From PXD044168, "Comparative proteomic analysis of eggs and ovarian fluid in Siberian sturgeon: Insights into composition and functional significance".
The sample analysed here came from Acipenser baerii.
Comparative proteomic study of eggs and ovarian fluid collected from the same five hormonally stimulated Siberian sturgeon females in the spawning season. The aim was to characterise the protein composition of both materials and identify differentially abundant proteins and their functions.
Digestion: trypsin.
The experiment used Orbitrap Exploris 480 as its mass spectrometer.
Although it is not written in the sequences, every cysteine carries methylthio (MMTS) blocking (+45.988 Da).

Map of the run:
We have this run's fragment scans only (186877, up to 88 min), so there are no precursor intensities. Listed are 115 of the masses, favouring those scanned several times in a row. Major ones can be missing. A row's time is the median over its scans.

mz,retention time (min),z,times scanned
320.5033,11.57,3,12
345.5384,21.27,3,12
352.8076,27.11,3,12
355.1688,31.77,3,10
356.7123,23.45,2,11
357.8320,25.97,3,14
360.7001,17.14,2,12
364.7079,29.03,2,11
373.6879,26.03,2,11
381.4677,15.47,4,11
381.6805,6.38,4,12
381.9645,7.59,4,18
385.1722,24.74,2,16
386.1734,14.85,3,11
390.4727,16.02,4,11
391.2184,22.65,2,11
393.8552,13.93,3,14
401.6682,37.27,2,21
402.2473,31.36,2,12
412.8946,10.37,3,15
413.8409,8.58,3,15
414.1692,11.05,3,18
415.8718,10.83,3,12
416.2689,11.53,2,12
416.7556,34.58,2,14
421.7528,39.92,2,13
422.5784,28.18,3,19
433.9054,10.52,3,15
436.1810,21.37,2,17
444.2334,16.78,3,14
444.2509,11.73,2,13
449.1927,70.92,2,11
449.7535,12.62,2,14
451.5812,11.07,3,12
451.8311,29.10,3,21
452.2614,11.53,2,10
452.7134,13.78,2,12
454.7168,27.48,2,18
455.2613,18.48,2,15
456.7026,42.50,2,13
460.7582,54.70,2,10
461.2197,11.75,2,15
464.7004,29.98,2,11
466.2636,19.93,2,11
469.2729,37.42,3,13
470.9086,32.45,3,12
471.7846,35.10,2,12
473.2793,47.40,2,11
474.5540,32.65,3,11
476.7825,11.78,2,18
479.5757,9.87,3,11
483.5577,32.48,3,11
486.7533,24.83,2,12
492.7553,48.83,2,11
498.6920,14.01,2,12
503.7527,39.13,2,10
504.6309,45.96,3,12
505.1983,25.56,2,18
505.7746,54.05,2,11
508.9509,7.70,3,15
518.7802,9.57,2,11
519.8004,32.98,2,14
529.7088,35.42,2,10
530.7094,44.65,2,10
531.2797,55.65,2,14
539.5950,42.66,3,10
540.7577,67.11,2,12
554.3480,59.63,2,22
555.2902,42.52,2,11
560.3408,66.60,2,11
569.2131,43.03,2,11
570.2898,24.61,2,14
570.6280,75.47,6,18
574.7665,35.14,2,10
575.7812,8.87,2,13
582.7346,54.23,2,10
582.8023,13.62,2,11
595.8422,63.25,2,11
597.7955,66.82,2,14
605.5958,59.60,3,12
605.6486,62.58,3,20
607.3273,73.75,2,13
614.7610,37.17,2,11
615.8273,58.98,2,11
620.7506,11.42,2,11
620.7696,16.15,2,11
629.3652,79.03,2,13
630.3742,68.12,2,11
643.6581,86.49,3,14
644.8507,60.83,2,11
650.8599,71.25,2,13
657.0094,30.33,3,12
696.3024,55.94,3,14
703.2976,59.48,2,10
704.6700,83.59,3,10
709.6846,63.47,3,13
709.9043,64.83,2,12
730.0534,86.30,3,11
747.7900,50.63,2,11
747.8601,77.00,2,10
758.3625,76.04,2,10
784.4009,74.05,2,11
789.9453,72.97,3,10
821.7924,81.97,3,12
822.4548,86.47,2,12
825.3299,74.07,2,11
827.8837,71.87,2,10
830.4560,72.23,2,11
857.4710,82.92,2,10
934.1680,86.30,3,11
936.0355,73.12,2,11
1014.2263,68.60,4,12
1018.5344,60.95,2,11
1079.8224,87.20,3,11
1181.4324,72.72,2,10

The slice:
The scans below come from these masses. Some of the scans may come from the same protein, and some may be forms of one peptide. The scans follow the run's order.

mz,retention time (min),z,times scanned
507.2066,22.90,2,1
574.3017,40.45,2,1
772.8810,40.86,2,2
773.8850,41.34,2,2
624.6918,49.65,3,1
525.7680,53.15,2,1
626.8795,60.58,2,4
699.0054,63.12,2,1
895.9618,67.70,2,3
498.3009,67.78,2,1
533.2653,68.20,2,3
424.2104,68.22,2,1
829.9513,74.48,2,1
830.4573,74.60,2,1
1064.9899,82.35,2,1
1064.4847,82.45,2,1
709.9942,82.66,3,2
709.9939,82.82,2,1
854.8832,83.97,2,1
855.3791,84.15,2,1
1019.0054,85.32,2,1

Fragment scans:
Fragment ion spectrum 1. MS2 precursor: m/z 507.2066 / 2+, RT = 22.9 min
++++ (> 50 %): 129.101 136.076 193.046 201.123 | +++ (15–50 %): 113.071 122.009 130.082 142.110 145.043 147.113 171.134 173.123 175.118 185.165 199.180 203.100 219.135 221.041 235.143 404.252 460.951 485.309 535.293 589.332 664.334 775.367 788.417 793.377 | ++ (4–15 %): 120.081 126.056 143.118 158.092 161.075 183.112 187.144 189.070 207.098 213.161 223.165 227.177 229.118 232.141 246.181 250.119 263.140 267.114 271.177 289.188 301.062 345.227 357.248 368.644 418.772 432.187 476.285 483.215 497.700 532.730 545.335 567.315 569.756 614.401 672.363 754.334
What each peak is:
  147.113 y(1)
  404.252 y(4)
  535.293 y(5)
  664.334 y(6)
  793.377 y(7)
  221.041 b(2)
  129.101 y(1)-H2O
  775.367 y(7)-H2O
  122.009 a(1)
  193.046 a(2)
Candidate: CAEEMGLSK
Assignment confidence: fairly high
Source protein: Histidine triad nucleotide-binding protein 1 (EOD39_20607, A0A444UUZ3, Acipenser ruthenus)

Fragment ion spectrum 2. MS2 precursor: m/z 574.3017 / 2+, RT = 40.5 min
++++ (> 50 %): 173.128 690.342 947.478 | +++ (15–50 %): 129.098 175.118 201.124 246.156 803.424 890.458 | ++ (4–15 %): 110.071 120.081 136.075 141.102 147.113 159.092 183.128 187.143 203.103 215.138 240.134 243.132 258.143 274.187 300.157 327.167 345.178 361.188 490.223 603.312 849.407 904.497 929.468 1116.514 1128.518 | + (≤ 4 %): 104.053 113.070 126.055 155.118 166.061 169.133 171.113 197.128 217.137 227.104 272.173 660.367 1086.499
What each peak is:
  175.118 y(1)
  246.156 y(2)
  361.188 y(3)
  490.223 y(4)
  603.312 y(5)
  690.342 y(6)
  803.424 y(7)
  890.458 y(8)
  947.478 y(9)
  201.124 b(2)
  258.143 b(3)
  345.178 b(4)
  929.468 y(9)-H2O
  240.134 b(3)-H2O
  327.167 b(4)-H2O
  173.128 a(2)
  171.113 internal LG
  215.138 internal LE-CO
  243.132 internal LE
Candidate: SLGSLSLEDAR
Assignment confidence: high
Source protein: Enoyl-CoA delta isomerase 2, mitochondrial (EOD39_11918, A0A662YRL2, Acipenser ruthenus)

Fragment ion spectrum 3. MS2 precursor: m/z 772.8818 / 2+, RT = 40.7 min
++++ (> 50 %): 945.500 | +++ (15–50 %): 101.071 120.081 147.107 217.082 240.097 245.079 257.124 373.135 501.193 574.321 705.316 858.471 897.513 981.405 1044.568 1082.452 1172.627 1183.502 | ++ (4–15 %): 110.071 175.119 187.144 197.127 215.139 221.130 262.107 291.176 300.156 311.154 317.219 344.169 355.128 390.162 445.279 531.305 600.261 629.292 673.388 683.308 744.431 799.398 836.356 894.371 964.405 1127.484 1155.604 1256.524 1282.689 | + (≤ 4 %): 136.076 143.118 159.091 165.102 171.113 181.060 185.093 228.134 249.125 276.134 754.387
What each peak is:
  317.219 y(3)
  445.279 y(4)
  574.321 y(5)
  673.388 y(6)
  744.431 y(7)
  858.471 y(8)
  945.500 y(9)
  1044.568 y(10)
  1172.627 y(11)
  245.079 b(2)
  373.135 b(3)
  501.193 b(4)
  600.261 b(5)
  1155.604 y(11)-NH3
  1282.689 y(12)-H2O
  355.128 b(3)-H2O
  217.082 a(2)
  143.118 internal AV-CO
  171.113 internal AV
  228.134 internal QV
  257.124 internal QQ
  300.156 internal AVE
  101.071 imm(Q)
Candidate: DEQQVSNAVEQAVK
Assignment confidence: high
Source protein: Hydroxysteroid dehydrogenase-like protein 2 (hsdl2, A0AAD8LVH7, Acipenser oxyrinchus)

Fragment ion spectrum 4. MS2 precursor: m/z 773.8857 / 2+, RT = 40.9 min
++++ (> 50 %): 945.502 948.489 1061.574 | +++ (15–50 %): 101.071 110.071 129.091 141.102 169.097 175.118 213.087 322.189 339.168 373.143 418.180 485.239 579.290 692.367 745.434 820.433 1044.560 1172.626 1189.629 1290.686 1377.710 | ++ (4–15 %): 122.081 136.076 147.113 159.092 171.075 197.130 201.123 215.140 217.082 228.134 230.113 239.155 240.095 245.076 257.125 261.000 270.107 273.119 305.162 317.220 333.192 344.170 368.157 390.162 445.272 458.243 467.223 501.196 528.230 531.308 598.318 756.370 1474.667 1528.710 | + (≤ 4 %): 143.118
What each peak is:
  147.113 y(1)
  317.220 y(3)
  445.272 y(4)
  945.502 y(9)
  1044.560 y(10)
  1172.626 y(11)
  245.076 b(2)
  501.196 b(4)
  217.082 a(2)
  101.071 imm(Q)
Candidate: DEQQVSNAVEQAVK with an M+2 precursor
Assignment confidence: fairly high
Source protein: Hydroxysteroid dehydrogenase-like protein 2 (hsdl2, A0AAD8LVH7, Acipenser oxyrinchus)

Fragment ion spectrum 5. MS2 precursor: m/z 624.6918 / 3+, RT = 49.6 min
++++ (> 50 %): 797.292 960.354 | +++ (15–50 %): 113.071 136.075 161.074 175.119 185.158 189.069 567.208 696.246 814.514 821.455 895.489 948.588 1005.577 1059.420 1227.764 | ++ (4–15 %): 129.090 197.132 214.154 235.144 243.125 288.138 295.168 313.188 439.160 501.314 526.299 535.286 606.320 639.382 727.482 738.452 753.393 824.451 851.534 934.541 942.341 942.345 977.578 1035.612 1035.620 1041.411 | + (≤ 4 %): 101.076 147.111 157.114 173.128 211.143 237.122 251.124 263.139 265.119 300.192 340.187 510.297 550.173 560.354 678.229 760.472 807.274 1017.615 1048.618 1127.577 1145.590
What each peak is:
  147.111 y(1)
  501.314 y(4)
  727.482 y(6)
  814.514 y(7)
  977.578 y(8)
  1048.618 y(9)
  824.451 b(8)
  895.489 b(9)
  1145.590 b(11)
  1127.577 b(11)-H2O
  136.075 imm(Y)
Candidate: KPEIVADAAYSILTRPK
Assignment confidence: fairly high
Source protein: Hydroxysteroid dehydrogenase-like protein 2 (hsdl2, A0AAD8LVH7, Acipenser oxyrinchus)
Apparently also in the isolation window: VLSPLVLHIEK/2 at m/z 624.39, with b(3) 300.192, y(4) 526.299, y(5) 639.382, y(6) 738.452, y(7) 851.534, y(8) 948.588, y(9) 1035.620

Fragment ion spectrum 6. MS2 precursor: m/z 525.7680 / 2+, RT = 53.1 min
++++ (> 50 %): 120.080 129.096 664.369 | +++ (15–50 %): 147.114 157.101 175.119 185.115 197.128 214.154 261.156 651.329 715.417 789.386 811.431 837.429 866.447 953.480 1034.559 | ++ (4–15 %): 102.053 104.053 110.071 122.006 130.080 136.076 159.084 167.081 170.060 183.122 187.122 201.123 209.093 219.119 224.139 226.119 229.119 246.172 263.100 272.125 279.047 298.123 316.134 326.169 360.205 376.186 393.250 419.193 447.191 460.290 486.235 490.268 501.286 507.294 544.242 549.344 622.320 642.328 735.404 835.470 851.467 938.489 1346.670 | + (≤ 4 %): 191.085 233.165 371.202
What each peak is:
  147.114 y(1)
  261.156 y(2)
  507.294 y(4)
  622.320 y(5)
  735.404 y(6)
  866.447 y(7)
  953.480 y(8)
  316.134 b(3)
  544.242 b(5)
  490.268 y(4)-NH3
  167.081 b(2)-H2O
  298.123 b(3)-H2O
  376.186 internal LDF
  447.191 internal SMLD
  104.053 imm(M)
  120.080 imm(F)
Candidate: PSMLDFVNK
Assignment confidence: high
Source protein: Enoyl-CoA delta isomerase 2, mitochondrial (EOD39_11918, A0A662YRL2, Acipenser ruthenus)

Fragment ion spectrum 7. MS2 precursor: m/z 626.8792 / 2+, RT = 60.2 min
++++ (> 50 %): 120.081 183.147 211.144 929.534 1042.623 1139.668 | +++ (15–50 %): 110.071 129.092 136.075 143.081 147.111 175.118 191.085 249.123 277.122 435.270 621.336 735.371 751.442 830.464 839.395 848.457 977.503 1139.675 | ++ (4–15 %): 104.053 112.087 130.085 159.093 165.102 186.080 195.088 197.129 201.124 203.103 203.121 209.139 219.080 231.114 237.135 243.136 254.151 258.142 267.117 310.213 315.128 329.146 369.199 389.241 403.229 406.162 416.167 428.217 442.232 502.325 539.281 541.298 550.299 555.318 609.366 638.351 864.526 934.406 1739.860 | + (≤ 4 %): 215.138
What each peak is:
  147.111 y(1)
  389.241 y(3)
  502.325 y(4)
  830.464 y(7)
  929.534 y(8)
  1042.623 y(9)
  1139.668 y(10)
  211.144 b(2)
  751.442 b(7)
  864.526 b(8)
  130.085 y(1)-NH3
  258.142 y(2)-H2O
  183.147 a(2)
  310.213 internal PLV
  329.146 internal VDN
  428.217 internal VDNV
  442.232 internal LVDN
  539.281 internal PLVDN
  638.351 internal PLVDNV
Candidate: IPLVDNVLIEK
Assignment confidence: high
Source protein: Large ribosomal subunit protein uL30 (EOD39_6781, A0A662YXR7, Acipenser ruthenus)
Apparently also in the isolation window: FEELNADLFR/2 at m/z 627.31, with y(1) 175.118, b(3) 406.162, y(3) 435.270, y(4) 550.299, y(5) 621.336, y(8) 977.503

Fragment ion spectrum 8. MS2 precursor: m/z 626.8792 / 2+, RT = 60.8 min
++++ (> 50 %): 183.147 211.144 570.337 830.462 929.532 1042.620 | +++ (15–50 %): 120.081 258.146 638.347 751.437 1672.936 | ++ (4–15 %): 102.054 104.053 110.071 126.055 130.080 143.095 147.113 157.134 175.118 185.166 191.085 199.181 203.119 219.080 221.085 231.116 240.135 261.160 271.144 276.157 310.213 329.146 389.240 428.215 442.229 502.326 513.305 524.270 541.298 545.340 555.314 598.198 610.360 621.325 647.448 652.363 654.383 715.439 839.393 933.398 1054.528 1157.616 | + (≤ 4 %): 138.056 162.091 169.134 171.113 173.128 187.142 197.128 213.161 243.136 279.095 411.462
Same precursor as scan 7. Recurring here: that scan's b(2), b(7), y(1), y(3), y(4), y(7), y(8) and y(9).
What each peak is:
  147.113 y(1)
  276.157 y(2)
  389.240 y(3)
  502.326 y(4)
  715.439 y(6)
  830.462 y(7)
  929.532 y(8)
  1042.620 y(9)
  570.337 y(10)^2
  211.144 b(2)
  652.363 b(6)
  751.437 b(7)
  258.146 y(2)-H2O
  513.305 y(9)-NH3^2
  183.147 a(2)
  185.166 internal LV-CO
  213.161 internal LV
  243.136 internal IE
  310.213 internal PLV
  329.146 internal VDN
  428.215 internal VDNV
  442.229 internal LVDN
  102.054 imm(E)
Candidate: IPLVDNVLIEK
Assignment confidence: high
Source protein: Large ribosomal subunit protein uL30 (EOD39_6781, A0A662YXR7, Acipenser ruthenus)

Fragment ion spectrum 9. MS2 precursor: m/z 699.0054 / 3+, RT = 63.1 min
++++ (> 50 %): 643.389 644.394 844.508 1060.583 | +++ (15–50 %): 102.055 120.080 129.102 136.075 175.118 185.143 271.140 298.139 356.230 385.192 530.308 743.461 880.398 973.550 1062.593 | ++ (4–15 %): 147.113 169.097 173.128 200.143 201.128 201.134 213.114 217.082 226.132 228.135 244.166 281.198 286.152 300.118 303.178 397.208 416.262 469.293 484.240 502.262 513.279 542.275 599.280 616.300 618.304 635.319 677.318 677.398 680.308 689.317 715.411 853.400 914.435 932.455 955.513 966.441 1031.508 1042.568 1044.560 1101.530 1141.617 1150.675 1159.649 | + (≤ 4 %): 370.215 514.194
What each peak is: none made
Candidate: no confident match

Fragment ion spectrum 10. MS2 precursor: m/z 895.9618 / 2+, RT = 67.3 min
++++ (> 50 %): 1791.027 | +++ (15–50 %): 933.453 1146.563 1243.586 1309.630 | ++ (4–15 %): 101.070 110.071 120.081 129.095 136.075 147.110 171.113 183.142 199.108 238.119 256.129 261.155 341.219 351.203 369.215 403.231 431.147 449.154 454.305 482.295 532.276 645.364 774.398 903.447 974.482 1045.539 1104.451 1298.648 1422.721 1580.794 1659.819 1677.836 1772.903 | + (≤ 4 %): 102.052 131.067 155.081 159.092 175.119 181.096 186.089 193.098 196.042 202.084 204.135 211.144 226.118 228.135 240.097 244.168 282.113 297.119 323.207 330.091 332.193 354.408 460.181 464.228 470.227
What each peak is:
  204.135 y(2)
  261.155 y(3)
  332.193 y(4)
  403.231 y(5)
  532.276 y(6)
  774.398 y(8)
  903.447 y(9)
  974.482 y(10)
  1309.630 y(13)
  1422.721 y(14)
  1580.794 y(16)
  1677.836 y(17)
  211.144 b(2)
  369.215 b(4)
  482.295 b(5)
  645.364 b(6)
  1146.563 b(11)
  1659.819 y(17)-H2O
  351.203 b(4)-H2O
  341.219 a(4)
  454.305 a(5)
  186.089 internal AGG
  238.119 internal PGT-H2O
  256.129 internal PGT
  136.075 imm(Y)
Candidate: LPGTIYTAAEEIEAAGGK
Assignment confidence: high
Source protein: Hydroxysteroid dehydrogenase-like protein 2 (hsdl2, A0AAD8LVH7, Acipenser oxyrinchus)

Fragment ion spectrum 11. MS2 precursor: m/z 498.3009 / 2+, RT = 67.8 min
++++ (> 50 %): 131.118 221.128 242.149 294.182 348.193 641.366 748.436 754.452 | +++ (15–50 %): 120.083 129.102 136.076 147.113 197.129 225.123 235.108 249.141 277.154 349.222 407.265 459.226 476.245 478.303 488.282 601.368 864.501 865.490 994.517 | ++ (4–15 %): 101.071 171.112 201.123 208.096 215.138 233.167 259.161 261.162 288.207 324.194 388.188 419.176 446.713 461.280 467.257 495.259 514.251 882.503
What each peak is:
  147.113 y(1)
  294.182 y(2)
  407.265 y(3)
  478.303 y(4)
  641.366 y(5)
  754.452 y(6)
  882.503 y(7)
  242.149 b(2)
  129.102 y(1)-H2O
  277.154 y(2)-NH3
  461.280 y(4)-NH3
  865.490 y(7)-NH3
  225.123 b(2)-NH3
  233.167 internal LF-CO
  235.108 internal YA
  261.162 internal LF
  348.193 internal IYA
  495.259 internal YALF
  101.071 imm(Q)
  120.083 imm(F)
  136.076 imm(Y)
Candidate: LQIYALFK
Assignment confidence: high
Source protein: Enoyl-CoA delta isomerase 2, mitochondrial (EOD39_11918, A0A662YRL2, Acipenser ruthenus)

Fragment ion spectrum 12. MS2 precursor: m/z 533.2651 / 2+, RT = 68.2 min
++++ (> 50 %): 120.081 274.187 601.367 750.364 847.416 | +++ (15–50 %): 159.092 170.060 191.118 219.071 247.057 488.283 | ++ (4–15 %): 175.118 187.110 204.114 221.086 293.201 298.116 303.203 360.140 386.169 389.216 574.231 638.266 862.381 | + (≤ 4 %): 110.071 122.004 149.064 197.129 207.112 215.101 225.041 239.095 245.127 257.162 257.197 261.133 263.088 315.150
What each peak is:
  175.118 y(1)
  274.187 y(2)
  389.216 y(3)
  488.283 y(4)
  601.367 y(5)
  750.364 y(6)
  847.416 y(7)
  257.162 y(2)-NH3
  191.118 a(2)
  215.101 internal VD
  245.127 internal FP
  247.057 internal PC
  263.088 internal CI
  360.140 internal PCI
  120.081 imm(F)
Candidate: AFPCIVDVR
Assignment confidence: high
Source protein: Hydroxysteroid dehydrogenase-like protein 2 (hsdl2, A0AAD8LVH7, Acipenser oxyrinchus)

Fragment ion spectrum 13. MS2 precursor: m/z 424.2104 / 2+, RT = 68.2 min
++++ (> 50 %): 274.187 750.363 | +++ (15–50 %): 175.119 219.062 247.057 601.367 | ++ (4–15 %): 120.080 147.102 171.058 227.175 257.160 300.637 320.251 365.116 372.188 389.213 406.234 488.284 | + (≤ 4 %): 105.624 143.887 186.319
Against scan 12, this peptide measures about 218.11 Da lighter. The peaks in common include that scan's y(1), y(2), y(3), y(4), y(5) and y(6).
What each peak is:
  175.119 y(1)
  274.187 y(2)
  389.213 y(3)
  488.284 y(4)
  601.367 y(5)
  750.363 y(6)
  247.057 b(2)
  257.160 y(2)-NH3
  372.188 y(3)-NH3
  219.062 a(2)
Candidate: PCIVDVR
Assignment confidence: high
Source protein: Hydroxysteroid dehydrogenase-like protein 2 (hsdl2, A0AAD8LVH7, Acipenser oxyrinchus)

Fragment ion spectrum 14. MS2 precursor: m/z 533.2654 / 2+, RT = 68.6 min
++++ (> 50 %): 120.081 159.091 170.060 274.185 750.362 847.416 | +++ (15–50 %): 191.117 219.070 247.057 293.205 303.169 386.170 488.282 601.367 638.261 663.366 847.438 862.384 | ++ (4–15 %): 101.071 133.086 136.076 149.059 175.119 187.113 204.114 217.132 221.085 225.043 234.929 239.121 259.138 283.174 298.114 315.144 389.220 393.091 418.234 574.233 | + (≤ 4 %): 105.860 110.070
The same precursor as scan 12 and at about the same time. Shared peaks include scan 12's y(1), y(2), y(4), y(5), y(6) and y(7).
What each peak is:
  175.119 y(1)
  274.185 y(2)
  488.282 y(4)
  601.367 y(5)
  750.362 y(6)
  847.416 y(7)
  191.117 a(2)
  247.057 internal PC
  574.233 internal PCIVD
  120.081 imm(F)
Candidate: AFPCIVDVR
Assignment confidence: high
Source protein: Hydroxysteroid dehydrogenase-like protein 2 (hsdl2, A0AAD8LVH7, Acipenser oxyrinchus)

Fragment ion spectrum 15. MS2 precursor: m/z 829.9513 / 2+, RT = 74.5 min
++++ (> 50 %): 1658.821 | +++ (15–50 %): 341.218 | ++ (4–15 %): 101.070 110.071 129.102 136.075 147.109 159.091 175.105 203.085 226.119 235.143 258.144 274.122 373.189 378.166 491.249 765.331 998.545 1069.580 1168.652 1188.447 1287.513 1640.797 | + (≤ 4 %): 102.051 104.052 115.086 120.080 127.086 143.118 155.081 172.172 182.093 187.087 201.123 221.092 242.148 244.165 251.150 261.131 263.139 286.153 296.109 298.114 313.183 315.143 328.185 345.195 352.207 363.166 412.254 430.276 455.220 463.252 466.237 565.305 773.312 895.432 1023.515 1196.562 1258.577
What each peak is:
  244.165 y(2)
  341.218 y(3)
  412.254 y(4)
  998.545 y(10)
  1069.580 y(11)
  1168.652 y(12)
  263.139 b(2)
  378.166 b(3)
  491.249 b(4)
  129.102 y(1)-H2O
  235.143 a(2)
  463.252 a(4)
  258.144 internal VAS
  328.185 internal VDL
  136.075 imm(Y)
Candidate: YVDLVASLVSAEAPPK
Assignment confidence: high
Source protein: Enoyl-CoA delta isomerase 2, mitochondrial (EOD39_11918, A0A662YRL2, Acipenser ruthenus)

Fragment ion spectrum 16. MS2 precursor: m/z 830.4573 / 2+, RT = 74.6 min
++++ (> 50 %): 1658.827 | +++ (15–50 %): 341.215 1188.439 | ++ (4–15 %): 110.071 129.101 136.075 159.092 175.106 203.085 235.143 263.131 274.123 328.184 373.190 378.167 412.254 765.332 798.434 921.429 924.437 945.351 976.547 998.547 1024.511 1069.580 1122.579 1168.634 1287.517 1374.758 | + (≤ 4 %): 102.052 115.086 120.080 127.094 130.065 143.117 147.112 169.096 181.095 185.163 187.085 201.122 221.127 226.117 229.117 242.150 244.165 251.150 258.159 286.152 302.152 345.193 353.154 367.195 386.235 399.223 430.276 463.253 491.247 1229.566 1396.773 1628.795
What each peak is:
  147.112 y(1)
  244.165 y(2)
  341.215 y(3)
  412.254 y(4)
  798.434 y(8)
  998.547 y(10)
  1069.580 y(11)
  1168.634 y(12)
  1396.773 y(14)
  378.167 b(3)
  491.247 b(4)
  129.101 y(1)-H2O
  235.143 a(2)
  463.253 a(4)
  328.184 internal VDL
  399.223 internal DLVA
  136.075 imm(Y)
Candidate: YVDLVASLVSAEAPPK with an M+1 precursor
Assignment confidence: high
Source protein: Enoyl-CoA delta isomerase 2, mitochondrial (EOD39_11918, A0A662YRL2, Acipenser ruthenus)

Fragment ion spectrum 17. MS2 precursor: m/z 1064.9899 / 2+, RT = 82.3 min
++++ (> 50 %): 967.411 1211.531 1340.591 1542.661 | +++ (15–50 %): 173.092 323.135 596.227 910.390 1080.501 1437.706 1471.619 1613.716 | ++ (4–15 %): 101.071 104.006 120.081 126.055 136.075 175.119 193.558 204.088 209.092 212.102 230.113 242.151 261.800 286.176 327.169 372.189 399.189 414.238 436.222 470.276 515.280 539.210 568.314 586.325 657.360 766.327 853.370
What each peak is:
  175.119 y(1)
  539.210 y(4)
  596.227 y(5)
  766.327 y(7)
  853.370 y(8)
  910.390 y(9)
  967.411 y(10)
  1080.501 y(11)
  1211.531 y(12)
  1340.591 y(13)
  1471.619 y(14)
  1542.661 y(15)
  1613.716 y(16)
  173.092 b(2)
  286.176 b(3)
  414.238 b(4)
  515.280 b(5)
  586.325 b(6)
  657.360 b(7)
  568.314 b(6)-H2O
  212.102 internal QT-H2O
  230.113 internal QT
  242.151 internal IQ
  372.189 internal QTAA
  101.071 imm(Q)
Candidate: TAIQTAAMEMLGGSGIGSQCR with an M+1 precursor
Assignment confidence: high
Source protein: Hydroxysteroid dehydrogenase-like protein 2 (hsdl2, A0AAD8LVH7, Acipenser oxyrinchus)

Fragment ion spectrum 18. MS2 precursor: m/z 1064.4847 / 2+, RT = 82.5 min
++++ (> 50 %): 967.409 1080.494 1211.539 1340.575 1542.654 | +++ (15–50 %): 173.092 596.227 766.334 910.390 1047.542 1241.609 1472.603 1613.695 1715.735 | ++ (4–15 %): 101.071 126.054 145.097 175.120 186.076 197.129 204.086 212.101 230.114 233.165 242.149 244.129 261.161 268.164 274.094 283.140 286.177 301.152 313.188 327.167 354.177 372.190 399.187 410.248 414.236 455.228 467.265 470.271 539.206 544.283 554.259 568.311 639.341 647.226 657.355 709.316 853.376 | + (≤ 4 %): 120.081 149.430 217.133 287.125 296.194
What each peak is:
  175.120 y(1)
  539.206 y(4)
  596.227 y(5)
  709.316 y(6)
  766.334 y(7)
  853.376 y(8)
  910.390 y(9)
  967.409 y(10)
  1080.494 y(11)
  1211.539 y(12)
  1340.575 y(13)
  1542.654 y(15)
  1613.695 y(16)
  173.092 b(2)
  286.177 b(3)
  414.236 b(4)
  657.355 b(7)
  268.164 b(3)-H2O
  568.311 b(6)-H2O
  639.341 b(7)-H2O
  145.097 a(2)
  212.101 internal QT-H2O
  230.114 internal QT
  242.149 internal IQ
  244.129 internal TAA
  283.140 internal QTA-H2O
  301.152 internal QTA
  313.188 internal AIQ
  372.190 internal QTAA
  101.071 imm(Q)
Candidate: TAIQTAAMEMLGGSGIGSQCR
Assignment confidence: high
Source protein: Hydroxysteroid dehydrogenase-like protein 2 (hsdl2, A0AAD8LVH7, Acipenser oxyrinchus)

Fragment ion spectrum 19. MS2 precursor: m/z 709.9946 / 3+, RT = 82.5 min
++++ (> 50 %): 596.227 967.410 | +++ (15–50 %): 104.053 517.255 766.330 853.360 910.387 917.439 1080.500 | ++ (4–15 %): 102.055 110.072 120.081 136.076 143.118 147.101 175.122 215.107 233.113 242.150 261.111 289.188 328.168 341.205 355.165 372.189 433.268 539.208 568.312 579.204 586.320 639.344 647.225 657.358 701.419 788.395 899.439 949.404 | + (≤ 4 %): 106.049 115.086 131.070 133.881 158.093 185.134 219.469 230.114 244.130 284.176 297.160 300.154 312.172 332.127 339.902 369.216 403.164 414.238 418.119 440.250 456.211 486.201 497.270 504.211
The same neutral mass as scan 18, in a different charge state and at about the same time. Recurring here: scan 18's y(1), y(4), y(5), y(7), y(8), y(9), y(10) and y(11).
What each peak is:
  175.122 y(1)
  539.208 y(4)
  596.227 y(5)
  355.165 y(6)^2
  766.330 y(7)
  853.360 y(8)
  910.387 y(9)
  967.410 y(10)
  1080.500 y(11)
  414.238 b(4)
  586.320 b(6)
  657.358 b(7)
  788.395 b(8)
  917.439 b(9)
  158.093 y(1)-NH3
  579.204 y(5)-NH3
  949.404 y(10)-H2O
  497.270 b(5)-H2O
  568.312 b(6)-H2O
  639.344 b(7)-H2O
  899.439 b(9)-H2O
  230.114 internal QT
  242.150 internal IQ
  244.130 internal TAA
  332.127 internal AME
  372.189 internal QTAA
  403.164 internal AAME
  102.055 imm(E)
  104.053 imm(M)
Candidate: TAIQTAAMEMLGGSGIGSQCR
Assignment confidence: high
Source protein: Hydroxysteroid dehydrogenase-like protein 2 (hsdl2, A0AAD8LVH7, Acipenser oxyrinchus)

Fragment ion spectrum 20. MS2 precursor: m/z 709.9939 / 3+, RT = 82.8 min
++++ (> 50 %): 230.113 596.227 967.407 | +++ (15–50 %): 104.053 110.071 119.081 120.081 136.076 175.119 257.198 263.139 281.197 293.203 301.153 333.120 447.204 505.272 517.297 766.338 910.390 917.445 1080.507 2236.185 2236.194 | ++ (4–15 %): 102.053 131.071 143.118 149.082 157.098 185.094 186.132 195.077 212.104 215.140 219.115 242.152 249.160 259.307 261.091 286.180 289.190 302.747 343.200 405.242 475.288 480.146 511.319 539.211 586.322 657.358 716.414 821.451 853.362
The same precursor as scan 19 and at about the same time. Shared peaks include that scan's y(1), y(4), y(5), y(7), y(8), y(9), y(10) and y(11).
What each peak is:
  175.119 y(1)
  539.211 y(4)
  596.227 y(5)
  766.338 y(7)
  853.362 y(8)
  910.390 y(9)
  967.407 y(10)
  1080.507 y(11)
  286.180 b(3)
  586.322 b(6)
  657.358 b(7)
  917.445 b(9)
  301.153 internal QTA
  343.200 internal IQT
  104.053 imm(M)
Candidate: TAIQTAAMEMLGGSGIGSQCR
Assignment confidence: high
Source protein: Hydroxysteroid dehydrogenase-like protein 2 (hsdl2, A0AAD8LVH7, Acipenser oxyrinchus)

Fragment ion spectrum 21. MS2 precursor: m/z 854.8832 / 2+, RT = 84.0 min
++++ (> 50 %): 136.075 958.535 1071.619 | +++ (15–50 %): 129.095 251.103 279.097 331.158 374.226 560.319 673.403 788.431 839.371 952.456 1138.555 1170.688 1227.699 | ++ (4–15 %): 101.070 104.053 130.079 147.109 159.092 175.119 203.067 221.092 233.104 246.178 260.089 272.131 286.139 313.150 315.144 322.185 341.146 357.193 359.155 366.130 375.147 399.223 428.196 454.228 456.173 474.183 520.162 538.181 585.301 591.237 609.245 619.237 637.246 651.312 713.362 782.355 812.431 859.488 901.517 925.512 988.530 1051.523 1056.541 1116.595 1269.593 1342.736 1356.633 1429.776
What each peak is:
  175.119 y(1)
  322.185 y(2)
  651.312 y(5)
  782.355 y(6)
  839.371 y(7)
  952.456 y(8)
  1051.523 y(9)
  1138.555 y(10)
  1269.593 y(11)
  1356.633 y(12)
  221.092 b(2)
  104.053 imm(M)
  136.075 imm(Y)
Candidate: YGMSMSVLGMAEEFR with an M+1 precursor
Assignment confidence: high
Source protein: Hydroxysteroid dehydrogenase-like protein 2 (hsdl2, A0AAD8LVH7, Acipenser oxyrinchus)

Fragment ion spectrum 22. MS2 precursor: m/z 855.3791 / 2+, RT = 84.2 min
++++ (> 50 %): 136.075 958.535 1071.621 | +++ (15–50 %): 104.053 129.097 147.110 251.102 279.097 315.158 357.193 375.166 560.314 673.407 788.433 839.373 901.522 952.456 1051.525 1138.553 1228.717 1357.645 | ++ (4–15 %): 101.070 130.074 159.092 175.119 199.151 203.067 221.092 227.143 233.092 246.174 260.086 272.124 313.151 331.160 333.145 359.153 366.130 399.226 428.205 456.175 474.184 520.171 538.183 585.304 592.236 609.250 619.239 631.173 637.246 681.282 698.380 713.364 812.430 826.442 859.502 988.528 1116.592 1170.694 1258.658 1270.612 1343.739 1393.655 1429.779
What each peak is:
  175.119 y(1)
  839.373 y(7)
  952.456 y(8)
  1051.525 y(9)
  1138.553 y(10)
  221.092 b(2)
  104.053 imm(M)
  136.075 imm(Y)
Candidate: YGMSMSVLGMAEEFR with an M+2 precursor
Assignment confidence: fairly high
Source protein: Hydroxysteroid dehydrogenase-like protein 2 (hsdl2, A0AAD8LVH7, Acipenser oxyrinchus)

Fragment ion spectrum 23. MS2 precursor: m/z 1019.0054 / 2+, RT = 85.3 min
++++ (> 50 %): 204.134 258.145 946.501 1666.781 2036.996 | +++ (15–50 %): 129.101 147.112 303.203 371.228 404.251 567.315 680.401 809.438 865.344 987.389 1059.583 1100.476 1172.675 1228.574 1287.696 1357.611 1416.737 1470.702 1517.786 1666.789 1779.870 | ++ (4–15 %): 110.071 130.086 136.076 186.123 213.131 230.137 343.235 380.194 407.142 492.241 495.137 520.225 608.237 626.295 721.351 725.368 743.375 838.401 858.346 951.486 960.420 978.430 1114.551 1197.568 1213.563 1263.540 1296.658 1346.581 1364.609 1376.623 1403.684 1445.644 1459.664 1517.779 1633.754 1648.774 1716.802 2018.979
What each peak is:
  147.112 y(1)
  204.134 y(2)
  303.203 y(3)
  404.251 y(4)
  567.315 y(5)
  680.401 y(6)
  809.438 y(7)
  946.501 y(8)
  1059.583 y(9)
  1172.675 y(10)
  1287.696 y(11)
  1416.737 y(12)
  1517.786 y(13)
  1666.781 y(14)
  1779.870 y(15)
  258.145 b(3)
  371.228 b(4)
  520.225 b(5)
  865.344 b(8)
  978.430 b(9)
  1228.574 b(11)
  1357.611 b(12)
  1470.702 b(13)
  1633.754 b(14)
  129.101 y(1)-H2O
  130.086 y(1)-NH3
  186.123 y(2)-H2O
  1648.774 y(14)-H2O
  960.420 b(9)-H2O
  1716.802 b(15)-H2O
  343.235 a(4)
  2036.996 precursor
  380.194 internal IHE
  110.071 imm(H)
  136.076 imm(Y)
Candidate: SGIICTEDLIHEIYTVGK
Assignment confidence: high
Source protein: Large ribosomal subunit protein uL30 (EOD39_6781, A0A662YXR7, Acipenser ruthenus)

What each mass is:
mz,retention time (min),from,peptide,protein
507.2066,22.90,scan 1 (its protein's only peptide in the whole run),CAEEMGLSK,Histidine triad nucleotide-binding protein 1 (A0A444UUZ3) (rests on one peptide)
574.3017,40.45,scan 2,SLGSLSLEDAR,"Enoyl-CoA delta isomerase 2, mitochondrial (A0A662YRL2)"
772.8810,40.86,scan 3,DEQQVSNAVEQAVK,hsdl2
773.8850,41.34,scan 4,DEQQVSNAVEQAVK with an M+2 precursor,hsdl2
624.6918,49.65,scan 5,KPEIVADAAYSILTRPK,hsdl2
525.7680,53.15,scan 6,PSMLDFVNK,"Enoyl-CoA delta isomerase 2, mitochondrial (A0A662YRL2)"
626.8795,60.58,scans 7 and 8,IPLVDNVLIEK,Large ribosomal subunit protein uL30 (A0A662YXR7)
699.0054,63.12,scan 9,unknown,-
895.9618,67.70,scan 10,LPGTIYTAAEEIEAAGGK,hsdl2
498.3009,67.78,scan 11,LQIYALFK,"Enoyl-CoA delta isomerase 2, mitochondrial (A0A662YRL2)"
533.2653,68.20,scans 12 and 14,AFPCIVDVR,hsdl2
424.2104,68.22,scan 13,PCIVDVR,hsdl2
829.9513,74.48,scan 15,YVDLVASLVSAEAPPK,"Enoyl-CoA delta isomerase 2, mitochondrial (A0A662YRL2)"
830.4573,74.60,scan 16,YVDLVASLVSAEAPPK with an M+1 precursor,"Enoyl-CoA delta isomerase 2, mitochondrial (A0A662YRL2)"
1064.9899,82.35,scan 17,TAIQTAAMEMLGGSGIGSQCR with an M+1 precursor,hsdl2
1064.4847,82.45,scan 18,TAIQTAAMEMLGGSGIGSQCR,hsdl2
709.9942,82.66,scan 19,TAIQTAAMEMLGGSGIGSQCR,hsdl2
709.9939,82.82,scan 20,TAIQTAAMEMLGGSGIGSQCR,hsdl2
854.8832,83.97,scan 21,YGMSMSVLGMAEEFR with an M+1 precursor,hsdl2
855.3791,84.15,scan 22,YGMSMSVLGMAEEFR with an M+2 precursor,hsdl2
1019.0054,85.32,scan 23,SGIICTEDLIHEIYTVGK,Large ribosomal subunit protein uL30 (A0A662YXR7)

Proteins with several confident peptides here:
- Scans 2, 6, 11, 15 and 16: 4 peptides of Enoyl-CoA delta isomerase 2, mitochondrial (EOD39_11918, A0A662YRL2, Acipenser ruthenus). These scans cover residues 28-35, 47-55, 63-73 and 76-91 of its 389 residues.
- Scans 3, 4, 5, 10, 12, 13, 14, 17, 18, 19, 20, 21 and 22: 7 peptides of Hydroxysteroid dehydrogenase-like protein 2 (hsdl2, A0AAD8LVH7, Acipenser oxyrinchus). These scans cover residues 50-90, 173-187 and 199-236 of its 417 residues.
- Scans 7, 8 and 23: 2 peptides of Large ribosomal subunit protein uL30 (EOD39_6781, A0A662YXR7, Acipenser ruthenus). These scans cover residues 173-183 and 188-205 of its 254 residues.